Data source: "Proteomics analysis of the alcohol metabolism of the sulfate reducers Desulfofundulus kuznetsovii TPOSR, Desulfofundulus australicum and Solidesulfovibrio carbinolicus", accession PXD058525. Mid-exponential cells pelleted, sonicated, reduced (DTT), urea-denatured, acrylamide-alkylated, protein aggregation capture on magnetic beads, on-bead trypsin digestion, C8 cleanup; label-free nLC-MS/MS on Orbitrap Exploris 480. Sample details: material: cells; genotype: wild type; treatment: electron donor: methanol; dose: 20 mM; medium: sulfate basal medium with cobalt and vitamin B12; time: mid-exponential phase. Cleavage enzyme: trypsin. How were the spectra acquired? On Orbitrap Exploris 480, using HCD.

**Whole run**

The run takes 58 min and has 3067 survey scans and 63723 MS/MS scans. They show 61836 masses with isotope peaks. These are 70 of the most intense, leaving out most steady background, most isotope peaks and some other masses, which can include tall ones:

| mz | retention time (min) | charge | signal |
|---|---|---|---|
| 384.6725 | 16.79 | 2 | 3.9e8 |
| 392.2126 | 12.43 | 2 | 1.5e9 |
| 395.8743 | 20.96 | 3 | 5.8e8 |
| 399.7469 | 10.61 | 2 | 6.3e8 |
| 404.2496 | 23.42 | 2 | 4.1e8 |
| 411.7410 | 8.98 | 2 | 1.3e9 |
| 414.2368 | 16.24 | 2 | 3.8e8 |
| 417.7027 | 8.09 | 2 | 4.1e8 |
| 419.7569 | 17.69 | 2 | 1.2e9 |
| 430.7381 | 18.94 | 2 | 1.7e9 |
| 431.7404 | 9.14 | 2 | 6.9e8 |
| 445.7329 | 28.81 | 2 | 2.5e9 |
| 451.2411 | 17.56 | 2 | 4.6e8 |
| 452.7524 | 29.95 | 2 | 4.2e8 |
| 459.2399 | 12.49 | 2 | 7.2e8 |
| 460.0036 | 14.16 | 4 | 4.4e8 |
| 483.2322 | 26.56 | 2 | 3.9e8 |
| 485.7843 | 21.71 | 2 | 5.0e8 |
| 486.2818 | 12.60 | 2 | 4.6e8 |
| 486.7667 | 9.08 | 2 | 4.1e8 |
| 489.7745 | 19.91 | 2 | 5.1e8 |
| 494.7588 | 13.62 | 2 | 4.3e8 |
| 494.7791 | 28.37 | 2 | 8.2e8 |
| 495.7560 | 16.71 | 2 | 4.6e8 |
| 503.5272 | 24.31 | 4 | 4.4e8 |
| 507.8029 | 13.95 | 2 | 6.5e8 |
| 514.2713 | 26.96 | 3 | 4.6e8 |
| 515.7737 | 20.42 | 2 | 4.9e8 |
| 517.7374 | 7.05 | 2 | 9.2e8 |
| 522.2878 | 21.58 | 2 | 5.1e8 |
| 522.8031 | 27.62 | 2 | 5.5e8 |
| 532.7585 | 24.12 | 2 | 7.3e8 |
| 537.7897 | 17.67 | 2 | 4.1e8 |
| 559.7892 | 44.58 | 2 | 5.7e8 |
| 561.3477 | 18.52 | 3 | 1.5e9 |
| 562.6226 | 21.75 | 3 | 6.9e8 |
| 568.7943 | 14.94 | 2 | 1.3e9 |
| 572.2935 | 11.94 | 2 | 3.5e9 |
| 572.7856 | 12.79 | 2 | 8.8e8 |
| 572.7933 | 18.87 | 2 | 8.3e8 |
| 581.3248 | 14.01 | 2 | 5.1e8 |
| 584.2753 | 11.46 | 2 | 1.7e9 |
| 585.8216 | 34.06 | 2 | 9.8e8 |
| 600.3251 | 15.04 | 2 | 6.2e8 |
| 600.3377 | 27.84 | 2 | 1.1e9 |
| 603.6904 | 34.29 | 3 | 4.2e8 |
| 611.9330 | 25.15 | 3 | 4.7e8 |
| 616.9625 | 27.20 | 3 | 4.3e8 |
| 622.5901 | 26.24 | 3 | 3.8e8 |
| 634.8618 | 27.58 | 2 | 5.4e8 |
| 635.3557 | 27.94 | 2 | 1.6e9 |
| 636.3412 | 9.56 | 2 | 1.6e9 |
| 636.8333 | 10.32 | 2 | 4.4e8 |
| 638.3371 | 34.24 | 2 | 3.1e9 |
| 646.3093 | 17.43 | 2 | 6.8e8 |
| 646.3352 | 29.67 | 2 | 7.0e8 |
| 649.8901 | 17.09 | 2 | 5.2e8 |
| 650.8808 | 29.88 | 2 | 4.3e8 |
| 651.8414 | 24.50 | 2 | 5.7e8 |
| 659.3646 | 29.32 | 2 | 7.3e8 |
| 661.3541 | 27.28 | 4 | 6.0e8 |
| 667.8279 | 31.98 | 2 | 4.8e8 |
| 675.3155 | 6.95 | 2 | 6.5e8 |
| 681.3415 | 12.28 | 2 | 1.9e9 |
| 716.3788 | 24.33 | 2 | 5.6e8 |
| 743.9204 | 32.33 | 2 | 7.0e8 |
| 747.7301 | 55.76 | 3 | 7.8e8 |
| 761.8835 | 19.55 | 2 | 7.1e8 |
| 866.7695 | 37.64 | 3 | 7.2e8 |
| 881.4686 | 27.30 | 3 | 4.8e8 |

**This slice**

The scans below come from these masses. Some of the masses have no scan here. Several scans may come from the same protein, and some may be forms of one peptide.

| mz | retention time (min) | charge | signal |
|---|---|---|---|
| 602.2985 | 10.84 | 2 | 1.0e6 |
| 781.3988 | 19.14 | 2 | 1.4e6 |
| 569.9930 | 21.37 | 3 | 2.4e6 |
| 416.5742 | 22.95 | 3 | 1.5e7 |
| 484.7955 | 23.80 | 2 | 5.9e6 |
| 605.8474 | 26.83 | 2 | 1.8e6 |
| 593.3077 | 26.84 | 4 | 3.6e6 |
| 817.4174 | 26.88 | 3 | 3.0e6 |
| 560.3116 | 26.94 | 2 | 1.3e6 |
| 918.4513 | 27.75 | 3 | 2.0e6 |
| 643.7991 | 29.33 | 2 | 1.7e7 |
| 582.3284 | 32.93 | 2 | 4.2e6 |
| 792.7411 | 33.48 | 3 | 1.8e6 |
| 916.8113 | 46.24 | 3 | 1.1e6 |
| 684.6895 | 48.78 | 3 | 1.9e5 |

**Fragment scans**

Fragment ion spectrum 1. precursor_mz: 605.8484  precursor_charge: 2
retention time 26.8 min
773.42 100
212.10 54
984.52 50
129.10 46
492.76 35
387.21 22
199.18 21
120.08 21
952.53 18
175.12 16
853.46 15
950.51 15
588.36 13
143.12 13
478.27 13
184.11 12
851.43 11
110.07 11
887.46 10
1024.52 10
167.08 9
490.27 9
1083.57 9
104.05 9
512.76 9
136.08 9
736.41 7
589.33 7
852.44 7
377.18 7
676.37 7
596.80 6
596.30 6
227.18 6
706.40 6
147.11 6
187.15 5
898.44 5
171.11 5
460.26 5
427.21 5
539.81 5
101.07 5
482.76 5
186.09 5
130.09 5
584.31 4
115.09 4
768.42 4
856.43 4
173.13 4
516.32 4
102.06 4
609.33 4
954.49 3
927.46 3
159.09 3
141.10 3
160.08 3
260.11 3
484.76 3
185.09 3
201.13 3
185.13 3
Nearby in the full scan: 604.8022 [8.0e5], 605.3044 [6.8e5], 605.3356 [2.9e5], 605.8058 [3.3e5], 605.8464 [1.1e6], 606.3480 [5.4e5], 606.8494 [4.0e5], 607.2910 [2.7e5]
Peptide: LIPNPSVLSDR, 0.99
Ion assignments: y7 = 773.42, y9 = 984.52, y9++ = 492.76, y7++ = 387.21, a2 = 199.18, y1 = 175.12, y8 = 887.46, y4 = 490.27, y5 = 589.33, y3 = 377.18, y6 = 676.37, b2 = 227.18

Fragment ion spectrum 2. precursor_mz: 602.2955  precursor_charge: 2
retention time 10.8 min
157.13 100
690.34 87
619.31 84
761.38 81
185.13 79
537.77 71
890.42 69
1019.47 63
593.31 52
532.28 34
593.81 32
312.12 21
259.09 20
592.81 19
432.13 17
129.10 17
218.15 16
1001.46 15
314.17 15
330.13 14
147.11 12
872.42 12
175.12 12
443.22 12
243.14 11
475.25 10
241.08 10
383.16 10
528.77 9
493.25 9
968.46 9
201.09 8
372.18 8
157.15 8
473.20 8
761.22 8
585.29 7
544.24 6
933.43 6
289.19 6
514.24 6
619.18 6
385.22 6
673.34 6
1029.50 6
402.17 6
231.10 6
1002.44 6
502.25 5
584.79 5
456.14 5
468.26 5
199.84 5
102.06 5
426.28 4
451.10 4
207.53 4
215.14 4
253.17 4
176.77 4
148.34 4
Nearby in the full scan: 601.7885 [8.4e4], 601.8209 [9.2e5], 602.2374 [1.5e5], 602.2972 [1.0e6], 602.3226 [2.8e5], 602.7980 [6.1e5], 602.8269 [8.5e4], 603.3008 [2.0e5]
Peptide: ALEEAASGGEAAK, 0.90
Ion assignments: a2 = 157.13, y8 = 690.34, y7 = 619.31, y9 = 761.38, b2 = 185.13, y10 = 890.42, y11 = 1019.47, y6 = 532.28, int EEA-H2O = 312.12, int EE = 259.09, y1-H2O = 129.10, y2 = 218.15, y11-H2O = 1001.46, b3 = 314.17, int EEA = 330.13, y1 = 147.11, y10-H2O = 872.42, b4 = 443.22, int LE = 243.14, y5 = 475.25, int EE-H2O = 241.08, int EA = 201.09, int LEE = 372.18, b6 = 585.29, y3 = 289.19, int EE-CO = 231.10, y11-NH3 = 1002.44, imm(E) = 102.06

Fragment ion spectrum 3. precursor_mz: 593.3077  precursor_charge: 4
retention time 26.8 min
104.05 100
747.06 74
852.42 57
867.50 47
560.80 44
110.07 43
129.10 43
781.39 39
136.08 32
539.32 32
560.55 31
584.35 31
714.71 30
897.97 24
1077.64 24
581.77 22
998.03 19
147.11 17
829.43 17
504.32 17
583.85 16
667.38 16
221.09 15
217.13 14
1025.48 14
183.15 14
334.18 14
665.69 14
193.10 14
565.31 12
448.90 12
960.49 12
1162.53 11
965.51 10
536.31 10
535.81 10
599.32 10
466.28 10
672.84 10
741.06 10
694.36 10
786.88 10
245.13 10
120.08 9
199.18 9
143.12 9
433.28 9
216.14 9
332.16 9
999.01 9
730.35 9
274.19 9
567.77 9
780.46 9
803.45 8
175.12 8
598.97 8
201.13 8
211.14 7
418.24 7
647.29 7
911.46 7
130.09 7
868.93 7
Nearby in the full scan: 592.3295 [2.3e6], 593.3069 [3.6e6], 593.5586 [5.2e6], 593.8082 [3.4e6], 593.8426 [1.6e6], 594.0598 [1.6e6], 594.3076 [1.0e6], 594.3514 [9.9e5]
Peptide: MPFSIHDNVDHPISLYAASKK, 0.99
Ion assignments: imm(M) = 104.05, y20+++ = 747.06, b15++ = 852.42, y8 = 867.50, y20++++ isotope = 560.80, imm(H) = 110.07, y1-H2O = 129.10, imm(Y) = 136.08, y10++ = 539.32, y20++++ = 560.55, y19+++ = 714.71, y16++ = 897.97, y10 = 1077.64, y18++ = 998.03, y1 = 147.11, y15++ = 829.43, y5 = 504.32, y6 = 667.38, int PF-CO = 217.13, int PI-CO = 183.15, y18+++ = 665.69, int PF = 245.13, imm(F) = 120.08, y4 = 433.28, int SK = 216.14, int PFS = 332.16, y7 = 780.46, y16+++ = 598.97, int SI = 201.13, int PI = 211.14, b11++ = 647.29, y1-NH3 = 130.09

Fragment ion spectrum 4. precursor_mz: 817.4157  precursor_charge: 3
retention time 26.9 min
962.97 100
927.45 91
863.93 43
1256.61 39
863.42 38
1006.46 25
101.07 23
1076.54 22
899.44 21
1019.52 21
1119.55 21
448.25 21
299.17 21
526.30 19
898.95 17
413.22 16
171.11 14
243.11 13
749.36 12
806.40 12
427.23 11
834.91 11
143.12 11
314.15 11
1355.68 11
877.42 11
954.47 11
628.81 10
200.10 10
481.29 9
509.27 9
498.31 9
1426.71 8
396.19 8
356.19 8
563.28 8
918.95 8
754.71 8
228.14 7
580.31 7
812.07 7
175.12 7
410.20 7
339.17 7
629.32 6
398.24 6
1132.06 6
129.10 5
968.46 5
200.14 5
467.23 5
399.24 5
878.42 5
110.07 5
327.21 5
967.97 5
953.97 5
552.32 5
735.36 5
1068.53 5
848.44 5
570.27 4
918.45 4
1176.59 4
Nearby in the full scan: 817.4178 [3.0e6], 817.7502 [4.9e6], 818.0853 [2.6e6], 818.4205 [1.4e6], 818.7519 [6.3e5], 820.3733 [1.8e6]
Peptide: VAQNLAGAGGGQAVHLEQWDTATR, 0.99
Ion assignments: y19++ = 962.97, y18++ = 927.45, y16++ isotope = 863.93, y10 = 1256.61, y16++ = 863.42, y8 = 1006.46, imm(Q) = 101.07, y21++ = 1076.54, y17++ isotope = 899.44, y20++ = 1019.52, y9 = 1119.55, y4 = 448.25, b3 = 299.17, b5 = 526.30, y17++ = 898.95, b4 = 413.22, b2 = 171.11, int QN = 243.11, y6 = 749.36, y14++ = 806.40, int AQNL = 427.23, y15++ = 834.91, a2 = 143.12, int AQN = 314.15, y11 = 1355.68, y7 = 877.42, y19-NH3++ = 954.47, y10++ = 628.81, int AQ = 200.10, b5-NH3 = 509.27, a5 = 498.31, y12 = 1426.71, b4-NH3 = 396.19, int QNL = 356.19, y5 = 563.28, y18-H2O++ isotope = 918.95, int NL = 228.14, b6-NH3 = 580.31, y1 = 175.12, y22-NH3++ = 1132.06, int NL-CO = 200.14, imm(H) = 110.07, y19-H2O++ = 953.97, y18-H2O++ = 918.45

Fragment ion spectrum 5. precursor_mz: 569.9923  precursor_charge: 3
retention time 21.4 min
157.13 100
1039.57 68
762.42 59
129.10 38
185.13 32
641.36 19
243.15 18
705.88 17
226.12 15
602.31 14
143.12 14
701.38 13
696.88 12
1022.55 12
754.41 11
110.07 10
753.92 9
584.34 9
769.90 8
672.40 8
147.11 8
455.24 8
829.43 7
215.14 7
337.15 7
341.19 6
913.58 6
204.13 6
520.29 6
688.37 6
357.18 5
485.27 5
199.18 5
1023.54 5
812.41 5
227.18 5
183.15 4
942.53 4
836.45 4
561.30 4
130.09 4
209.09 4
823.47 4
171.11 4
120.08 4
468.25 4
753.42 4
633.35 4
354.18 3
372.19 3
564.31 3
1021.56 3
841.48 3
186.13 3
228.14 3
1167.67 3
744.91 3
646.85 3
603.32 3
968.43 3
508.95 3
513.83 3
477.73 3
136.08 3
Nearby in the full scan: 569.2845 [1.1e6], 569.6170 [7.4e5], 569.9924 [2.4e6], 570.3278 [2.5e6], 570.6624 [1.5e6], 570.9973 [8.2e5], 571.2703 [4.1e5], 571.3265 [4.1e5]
Peptide: AILENKPIQVFNHGK, 0.99
Ion assignments: a2 = 157.13, y9 = 1039.57, y13++ = 762.42, y1-H2O = 129.10, b2 = 185.13, y11++ = 641.36, int NK = 243.15, y12++ = 705.88, y5 = 602.31, y6 = 701.38, y12-H2O++ = 696.88, y9-NH3 = 1022.55, y13-NH3++ isotope = 754.41, imm(H) = 110.07, y13-NH3++ = 753.92, y10++ = 584.34, y1 = 147.11, y4 = 455.24, y7 = 829.43, y3 = 341.19, y2 = 204.13, y9++ = 520.29, int LEN = 357.18, int LENK = 485.27, int IL-CO = 199.18, y7-NH3 = 812.41, int IL = 227.18, y8 = 942.53, y1-NH3 = 130.09, imm(F) = 120.08, y13-H2O++ = 753.42, int ENK-H2O = 354.18, int ENK = 372.19, y2-H2O = 186.13, int QV = 228.14, y10 = 1167.67

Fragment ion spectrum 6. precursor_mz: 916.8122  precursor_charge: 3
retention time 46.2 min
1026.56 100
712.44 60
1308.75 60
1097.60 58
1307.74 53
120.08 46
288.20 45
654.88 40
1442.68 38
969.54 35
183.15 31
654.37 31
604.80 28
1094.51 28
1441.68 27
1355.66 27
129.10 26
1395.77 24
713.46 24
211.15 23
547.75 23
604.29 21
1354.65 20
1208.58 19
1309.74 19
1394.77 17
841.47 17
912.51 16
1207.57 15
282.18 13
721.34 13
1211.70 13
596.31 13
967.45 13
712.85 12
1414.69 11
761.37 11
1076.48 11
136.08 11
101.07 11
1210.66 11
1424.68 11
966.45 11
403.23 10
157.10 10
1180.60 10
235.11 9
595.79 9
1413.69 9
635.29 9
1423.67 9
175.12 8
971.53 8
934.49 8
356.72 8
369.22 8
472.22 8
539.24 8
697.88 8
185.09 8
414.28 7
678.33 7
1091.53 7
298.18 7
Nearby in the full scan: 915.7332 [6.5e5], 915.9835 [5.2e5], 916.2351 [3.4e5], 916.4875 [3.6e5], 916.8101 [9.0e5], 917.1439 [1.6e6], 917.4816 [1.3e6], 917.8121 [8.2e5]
Peptide: EEGRYPSFQLFSPLAGGAEPVLDLR, 0.99
Ion assignments: y10 = 1026.56, y6 = 712.44, y13 isotope = 1308.75, y11 = 1097.60, y13 = 1307.74, imm(F) = 120.08, y2 = 288.20, y13++ isotope = 654.88, b12 isotope = 1442.68, y9 = 969.54, int PL-CO = 183.15, y13++ = 654.37, b10++ isotope = 604.80, b9 = 1094.51, b12 = 1441.68, b11 isotope = 1355.66, y14 isotope = 1395.77, int PL = 211.15, b9++ = 547.75, b10++ = 604.29, b11 = 1354.65, b10 isotope = 1208.58, y14 = 1394.77, y7 = 841.47, y8 = 912.51, b10 = 1207.57, int PLA = 282.18, b12++ = 721.34, b8 isotope = 967.45, a12 isotope = 1414.69, b9-H2O = 1076.48, imm(Y) = 136.08, imm(Q) = 101.07, y12 = 1210.66, b12-H2O isotope = 1424.68, b8 = 966.45, y3 = 403.23, int PS-CO = 157.10, int SF = 235.11, b10-NH3++ = 595.79, a12 = 1413.69, b5 = 635.29, b12-H2O = 1423.67, y1 = 175.12, y6++ = 356.72, b4 = 472.22, b9-NH3++ = 539.24, y14++ = 697.88, int PS = 185.09, int SPL = 298.18

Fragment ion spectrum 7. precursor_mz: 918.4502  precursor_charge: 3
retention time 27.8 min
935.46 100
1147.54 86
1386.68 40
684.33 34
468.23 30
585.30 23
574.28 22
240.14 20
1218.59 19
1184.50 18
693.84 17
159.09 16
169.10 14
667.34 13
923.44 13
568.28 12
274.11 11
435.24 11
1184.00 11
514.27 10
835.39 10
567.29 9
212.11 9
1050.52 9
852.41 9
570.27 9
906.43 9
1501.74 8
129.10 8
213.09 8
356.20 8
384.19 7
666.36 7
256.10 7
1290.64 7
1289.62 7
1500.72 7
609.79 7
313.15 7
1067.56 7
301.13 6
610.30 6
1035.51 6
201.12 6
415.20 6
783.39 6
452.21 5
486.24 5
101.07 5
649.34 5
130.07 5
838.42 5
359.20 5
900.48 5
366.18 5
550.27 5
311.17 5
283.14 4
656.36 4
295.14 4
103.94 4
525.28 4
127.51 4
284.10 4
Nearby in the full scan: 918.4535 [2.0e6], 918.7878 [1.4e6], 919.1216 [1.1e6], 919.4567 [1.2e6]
Peptide: VTQNAAVPNTAWNPAAPDPGSSTAPYR, 0.99
Ion assignments: y9 = 935.46, y11 = 1147.54, y14 = 1386.68, y9++ = 468.23, b6 = 585.30, y11++ = 574.28, int PAA = 240.14, y12 = 1218.59, y14++ = 693.84, imm(W) = 159.09, int PA = 169.10, b7-NH3 = 667.34, b6-NH3 = 568.28, y3 = 435.24, b5 = 514.27, y16-NH3++ = 835.39, b6-H2O = 567.29, int PN = 212.11, b11-NH3 = 1050.52, int PNTAW = 570.27, int PD = 213.09, int NAAV = 356.20, int PNTA = 384.19, b7-H2O = 666.36, y13 = 1289.62, y15 = 1500.72, y12++ = 609.79, int PNT = 313.15, b11 = 1067.56, int WN = 301.13, y20++ = 1035.51, b2 = 201.12, int TQNA = 415.20, int PAAPD = 452.21, imm(Q) = 101.07, y8 = 838.42, b3-H2O = 311.17, int NPA = 283.14, int PNT-H2O = 295.14

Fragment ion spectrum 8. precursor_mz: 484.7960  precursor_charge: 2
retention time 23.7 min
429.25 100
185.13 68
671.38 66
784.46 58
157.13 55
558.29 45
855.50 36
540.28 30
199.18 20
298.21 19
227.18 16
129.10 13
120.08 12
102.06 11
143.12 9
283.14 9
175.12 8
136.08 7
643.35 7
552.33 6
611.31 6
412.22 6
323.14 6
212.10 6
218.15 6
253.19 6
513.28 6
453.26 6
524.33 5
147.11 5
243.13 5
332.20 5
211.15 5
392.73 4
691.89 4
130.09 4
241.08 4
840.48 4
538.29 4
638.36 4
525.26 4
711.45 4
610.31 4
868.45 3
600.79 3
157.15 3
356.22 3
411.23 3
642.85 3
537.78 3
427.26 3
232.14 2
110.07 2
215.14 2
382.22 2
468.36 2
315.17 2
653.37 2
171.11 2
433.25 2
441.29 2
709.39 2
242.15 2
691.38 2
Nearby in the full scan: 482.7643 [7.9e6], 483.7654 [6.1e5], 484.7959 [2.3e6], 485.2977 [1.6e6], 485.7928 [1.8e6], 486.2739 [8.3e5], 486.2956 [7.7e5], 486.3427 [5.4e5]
Peptide: LALLEPNAK, 0.99
Ion assignments: y4 = 429.25, b2 = 185.13, y6 = 671.38, y7 = 784.46, a2 = 157.13, y5 = 558.29, y8 = 855.50, y5-H2O = 540.28, int LL-CO = 199.18, b3 = 298.21, int LL = 227.18, y1-H2O = 129.10, imm(E) = 102.06, int PNA = 283.14, y4-NH3 = 412.22, int PN = 212.10, y2 = 218.15, y1 = 147.11, int LE = 243.13, y3 = 332.20, y7++ = 392.73, y1-NH3 = 130.09, int LLE = 356.22, y4-H2O = 411.23, int LE-CO = 215.14, y3-NH3 = 315.17, y6-H2O = 653.37

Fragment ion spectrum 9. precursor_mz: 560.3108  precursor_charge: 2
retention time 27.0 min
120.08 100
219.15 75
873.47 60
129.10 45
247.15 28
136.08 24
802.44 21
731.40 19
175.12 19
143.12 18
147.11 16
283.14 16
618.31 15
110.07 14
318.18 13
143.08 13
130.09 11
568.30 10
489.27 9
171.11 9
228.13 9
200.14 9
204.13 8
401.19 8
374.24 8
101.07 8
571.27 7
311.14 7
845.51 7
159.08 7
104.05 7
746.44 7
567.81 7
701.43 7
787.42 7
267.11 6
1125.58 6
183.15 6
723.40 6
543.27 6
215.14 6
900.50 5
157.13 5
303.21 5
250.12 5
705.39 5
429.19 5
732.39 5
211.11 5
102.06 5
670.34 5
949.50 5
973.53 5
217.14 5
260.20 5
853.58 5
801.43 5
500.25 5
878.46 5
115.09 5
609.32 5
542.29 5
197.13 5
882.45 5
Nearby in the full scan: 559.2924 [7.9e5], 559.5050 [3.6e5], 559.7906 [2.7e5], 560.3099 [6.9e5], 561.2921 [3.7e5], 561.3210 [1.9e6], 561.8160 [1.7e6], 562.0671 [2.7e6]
Peptide: FVAAIEDAVGK, 0.99
Ion assignments: imm(F) = 120.08, a2 = 219.15, y9 = 873.47, y1-H2O = 129.10, b2 = 247.15, y8 = 802.44, y7 = 731.40, int VA-CO = 143.12, y1 = 147.11, y6 = 618.31, b3 = 318.18, int AA = 143.08, y1-NH3 = 130.09, y5 = 489.27, int VA = 171.11, int AVG = 228.13, y2 = 204.13, y4 = 374.24, y3 = 303.21, imm(E) = 102.06, int AA-CO = 115.09

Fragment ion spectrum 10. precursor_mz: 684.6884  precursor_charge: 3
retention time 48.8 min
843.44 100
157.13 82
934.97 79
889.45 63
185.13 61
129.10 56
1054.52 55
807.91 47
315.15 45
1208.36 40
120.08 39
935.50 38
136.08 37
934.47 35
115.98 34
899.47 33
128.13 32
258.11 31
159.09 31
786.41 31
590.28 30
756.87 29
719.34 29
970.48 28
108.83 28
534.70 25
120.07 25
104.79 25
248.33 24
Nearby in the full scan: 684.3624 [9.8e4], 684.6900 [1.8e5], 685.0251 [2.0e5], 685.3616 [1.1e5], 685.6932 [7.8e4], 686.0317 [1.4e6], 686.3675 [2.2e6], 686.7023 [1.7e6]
Peptide: LAADAVEAFFKGLEAGETGR, 0.60; else something unlisted, 0.40
Ion assignments: a2 = 157.13, y9 = 889.45, b2 = 185.13, imm(F) = 120.08, y18++ = 934.47, int AAD = 258.11, y7 = 719.34

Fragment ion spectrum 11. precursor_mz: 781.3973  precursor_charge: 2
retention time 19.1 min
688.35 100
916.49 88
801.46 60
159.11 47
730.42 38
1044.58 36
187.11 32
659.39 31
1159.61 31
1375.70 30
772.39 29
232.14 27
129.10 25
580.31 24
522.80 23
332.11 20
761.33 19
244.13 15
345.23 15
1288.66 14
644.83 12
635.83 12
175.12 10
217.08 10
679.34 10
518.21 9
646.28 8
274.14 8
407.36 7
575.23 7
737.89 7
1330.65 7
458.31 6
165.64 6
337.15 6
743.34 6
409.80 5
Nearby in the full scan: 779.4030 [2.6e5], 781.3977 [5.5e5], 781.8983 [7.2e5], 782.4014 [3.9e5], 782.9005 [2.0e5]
Peptide: none found

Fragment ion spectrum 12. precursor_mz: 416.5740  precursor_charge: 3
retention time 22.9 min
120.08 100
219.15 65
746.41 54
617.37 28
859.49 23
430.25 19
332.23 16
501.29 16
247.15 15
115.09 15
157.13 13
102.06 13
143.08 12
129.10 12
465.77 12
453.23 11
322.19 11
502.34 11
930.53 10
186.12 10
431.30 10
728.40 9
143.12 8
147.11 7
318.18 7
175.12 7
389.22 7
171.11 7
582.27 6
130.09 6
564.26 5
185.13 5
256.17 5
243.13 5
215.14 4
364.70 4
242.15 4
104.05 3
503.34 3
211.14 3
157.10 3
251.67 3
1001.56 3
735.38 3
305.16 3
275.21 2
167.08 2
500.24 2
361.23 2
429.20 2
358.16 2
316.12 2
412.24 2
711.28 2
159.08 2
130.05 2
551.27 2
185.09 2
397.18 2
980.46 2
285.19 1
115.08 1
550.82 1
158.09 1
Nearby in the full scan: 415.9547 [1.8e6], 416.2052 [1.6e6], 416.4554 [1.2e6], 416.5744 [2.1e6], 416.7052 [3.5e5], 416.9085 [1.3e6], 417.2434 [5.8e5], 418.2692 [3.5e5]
Compared with scan 9, this peptide measures about 128.09 Da heavier. The peaks in common include scan 9's b2, b3 and y1. Shifted by that mass: scan 9's y2 to 332.23 (y3 here), y3 to 431.30 (y4 here), y4 to 502.34 (y5 here), y5 to 617.37 (y6 here), y6 to 746.41 (y7 here).
Peptide: FVAAIEDAVGKK, 0.99
Ion assignments: imm(F) = 120.08, a2 = 219.15, y7 = 746.41, y6 = 617.37, y8 = 859.49, y8++ = 430.25, y3 = 332.23, y10++ = 501.29, b2 = 247.15, int AA-CO = 115.09, int AI-CO = 157.13, imm(E) = 102.06, int AA = 143.08, y1-H2O = 129.10, y9++ = 465.77, y5 = 502.34, y9 = 930.53, int GK = 186.12, y4 = 431.30, y7-H2O = 728.40, int VA-CO = 143.12, y1 = 147.11, b3 = 318.18, b4 = 389.22, int VA = 171.11, y1-NH3 = 130.09, int AI = 185.13, int AAI = 256.17, int IE = 243.13, int IE-CO = 215.14, y7-H2O++ = 364.70, int VAA = 242.15, int VG = 157.10, y5++ = 251.67, y10 = 1001.56, y2 = 275.21, a4 = 361.23, int AIED = 429.20, int IED = 358.16, int EDA = 316.12, int VGK = 285.19, y11++ = 550.82

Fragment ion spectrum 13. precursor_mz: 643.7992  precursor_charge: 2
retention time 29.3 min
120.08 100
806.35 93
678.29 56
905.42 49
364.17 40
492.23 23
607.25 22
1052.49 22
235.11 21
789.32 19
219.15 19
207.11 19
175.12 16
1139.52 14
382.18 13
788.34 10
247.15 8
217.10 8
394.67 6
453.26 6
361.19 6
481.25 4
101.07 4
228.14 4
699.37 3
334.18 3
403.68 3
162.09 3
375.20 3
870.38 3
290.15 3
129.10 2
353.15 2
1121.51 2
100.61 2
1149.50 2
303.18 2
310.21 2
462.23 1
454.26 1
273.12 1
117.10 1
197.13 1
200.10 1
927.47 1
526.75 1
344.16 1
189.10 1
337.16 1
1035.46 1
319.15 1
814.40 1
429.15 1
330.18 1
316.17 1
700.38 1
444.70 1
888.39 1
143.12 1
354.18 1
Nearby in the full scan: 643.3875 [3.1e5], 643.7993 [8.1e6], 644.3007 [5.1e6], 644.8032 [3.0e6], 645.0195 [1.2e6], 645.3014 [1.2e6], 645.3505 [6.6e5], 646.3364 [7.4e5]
Peptide: FSFVQADMADR, 0.99
Ion assignments: imm(F) = 120.08, y7 = 806.35, y6 = 678.29, y8 = 905.42, b3-H2O = 364.17, y4 = 492.23, y5 = 607.25, y9 = 1052.49, b2 = 235.11, y7-NH3 = 789.32, int FV-CO = 219.15, a2 = 207.11, y1 = 175.12, y10 = 1139.52, b3 = 382.18, y7-H2O = 788.34, int FV = 247.15, b2-H2O = 217.10, y7-H2O++ = 394.67, y3 = 361.19, b4 = 481.25, imm(Q) = 101.07, int VQ = 228.14, int SFV = 334.18, y7++ = 403.68, int FVQ = 375.20, y2 = 290.15, y10-H2O = 1121.51, int SFVQ = 462.23, y2-NH3 = 273.12, int QA = 200.10, y9++ = 526.75, y3-NH3 = 344.16, y9-NH3 = 1035.46, int SFV-H2O = 316.17, y8-NH3++ = 444.70, y8-NH3 = 888.39, a3 = 354.18

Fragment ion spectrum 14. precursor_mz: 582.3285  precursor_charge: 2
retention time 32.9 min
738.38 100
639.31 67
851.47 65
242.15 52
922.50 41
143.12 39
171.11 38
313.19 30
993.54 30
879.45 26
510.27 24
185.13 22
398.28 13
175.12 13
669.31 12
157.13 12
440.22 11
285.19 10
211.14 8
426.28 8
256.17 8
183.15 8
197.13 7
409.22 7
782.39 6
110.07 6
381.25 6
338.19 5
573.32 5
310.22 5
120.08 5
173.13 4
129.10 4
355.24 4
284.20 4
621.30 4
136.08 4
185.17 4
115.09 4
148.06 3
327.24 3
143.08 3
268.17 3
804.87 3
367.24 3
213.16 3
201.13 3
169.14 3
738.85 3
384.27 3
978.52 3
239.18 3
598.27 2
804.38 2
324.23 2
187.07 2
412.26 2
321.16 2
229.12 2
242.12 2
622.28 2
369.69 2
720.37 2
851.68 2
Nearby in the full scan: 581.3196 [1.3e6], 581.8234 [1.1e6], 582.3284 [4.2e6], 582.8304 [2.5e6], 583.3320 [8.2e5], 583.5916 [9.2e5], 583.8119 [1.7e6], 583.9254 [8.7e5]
Peptide: GLAALVETAYR, 0.99
Ion assignments: y6 = 738.38, y5 = 639.31, y7 = 851.47, b3 = 242.15, y8 = 922.50, a2 = 143.12, b2 = 171.11, b4 = 313.19, y9 = 993.54, y4 = 510.27, int LA = 185.13, a5 = 398.28, y1 = 175.12, int LA-CO = 157.13, a4 = 285.19, b5 = 426.28, int LAA = 256.17, y3 = 409.22, y2 = 338.19, precursor-H2O++ = 573.32, int AALV = 355.24, int ALV = 284.20, y5-H2O = 621.30, imm(Y) = 136.08, int LV-CO = 185.17, int AA-CO = 115.09, int AA = 143.08, int LV = 213.16, int VE-CO = 201.13, y2-NH3 = 321.16, int VE = 229.12, y5-NH3 = 622.28, y6++ = 369.69, y6-H2O = 720.37

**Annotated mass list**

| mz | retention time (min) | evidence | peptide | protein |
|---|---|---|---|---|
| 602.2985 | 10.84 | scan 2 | ALEEAASGGEAAK | Peptide ABC transporter permease (A0A4P6HJP4) |
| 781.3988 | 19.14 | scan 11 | unassigned | - |
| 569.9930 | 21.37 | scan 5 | AILENKPIQVFNHGK | Capsular biosynthesis protein CpsI (A0A4V0YRF9) |
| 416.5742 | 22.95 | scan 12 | FVAAIEDAVGKK | Capsular biosynthesis protein CpsI (A0A4V0YRF9) |
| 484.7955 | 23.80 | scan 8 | LALLEPNAK | Capsular biosynthesis protein CpsI (A0A4V0YRF9) |
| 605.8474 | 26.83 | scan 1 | LIPNPSVLSDR | Probable sensor domain-containing protein (A0A4P6HJE7) |
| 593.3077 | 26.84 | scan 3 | MPFSIHDNVDHPISLYAASKK | Capsular biosynthesis protein CpsI (A0A4V0YRF9) |
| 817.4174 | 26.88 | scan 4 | VAQNLAGAGGGQAVHLEQWDTATR | Probable sensor domain-containing protein (A0A4P6HJE7) |
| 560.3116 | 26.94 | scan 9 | FVAAIEDAVGK | Capsular biosynthesis protein CpsI (A0A4V0YRF9) |
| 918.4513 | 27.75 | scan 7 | VTQNAAVPNTAWNPAAPDPGSSTAPYR | Capsular biosynthesis protein CpsI (A0A4V0YRF9) |
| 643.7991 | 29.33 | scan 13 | FSFVQADMADR | Capsular biosynthesis protein CpsI (A0A4V0YRF9) |
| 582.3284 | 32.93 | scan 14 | GLAALVETAYR | Probable sensor domain-containing protein (A0A4P6HJE7) |
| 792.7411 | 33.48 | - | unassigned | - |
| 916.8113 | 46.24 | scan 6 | EEGRYPSFQLFSPLAGGAEPVLDLR | Probable sensor domain-containing protein (A0A4P6HJE7) |
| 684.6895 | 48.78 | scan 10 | LAADAVEAFFKGLEAGETGR (uncertain) | Peptide ABC transporter permease (A0A4P6HJP4), if the peptide is right |

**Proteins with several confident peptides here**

- Scans 1, 4, 6 and 14: 4 peptides of Probable sensor domain-containing protein (C3Y92_08295, A0A4P6HJE7, Solidesulfovibrio carbinolicus). These scans cover residues 47-68, 74-98 and 283-306 of its 420 residues.
- Scans 3, 5, 7, 8, 9, 12 and 13: 7 peptides of Capsular biosynthesis protein CpsI (C3Y92_20000, A0A4V0YRF9, Solidesulfovibrio carbinolicus). These scans cover residues 46-65, 137-157, 199-213, 231-257 and 272-283 of its 336 residues.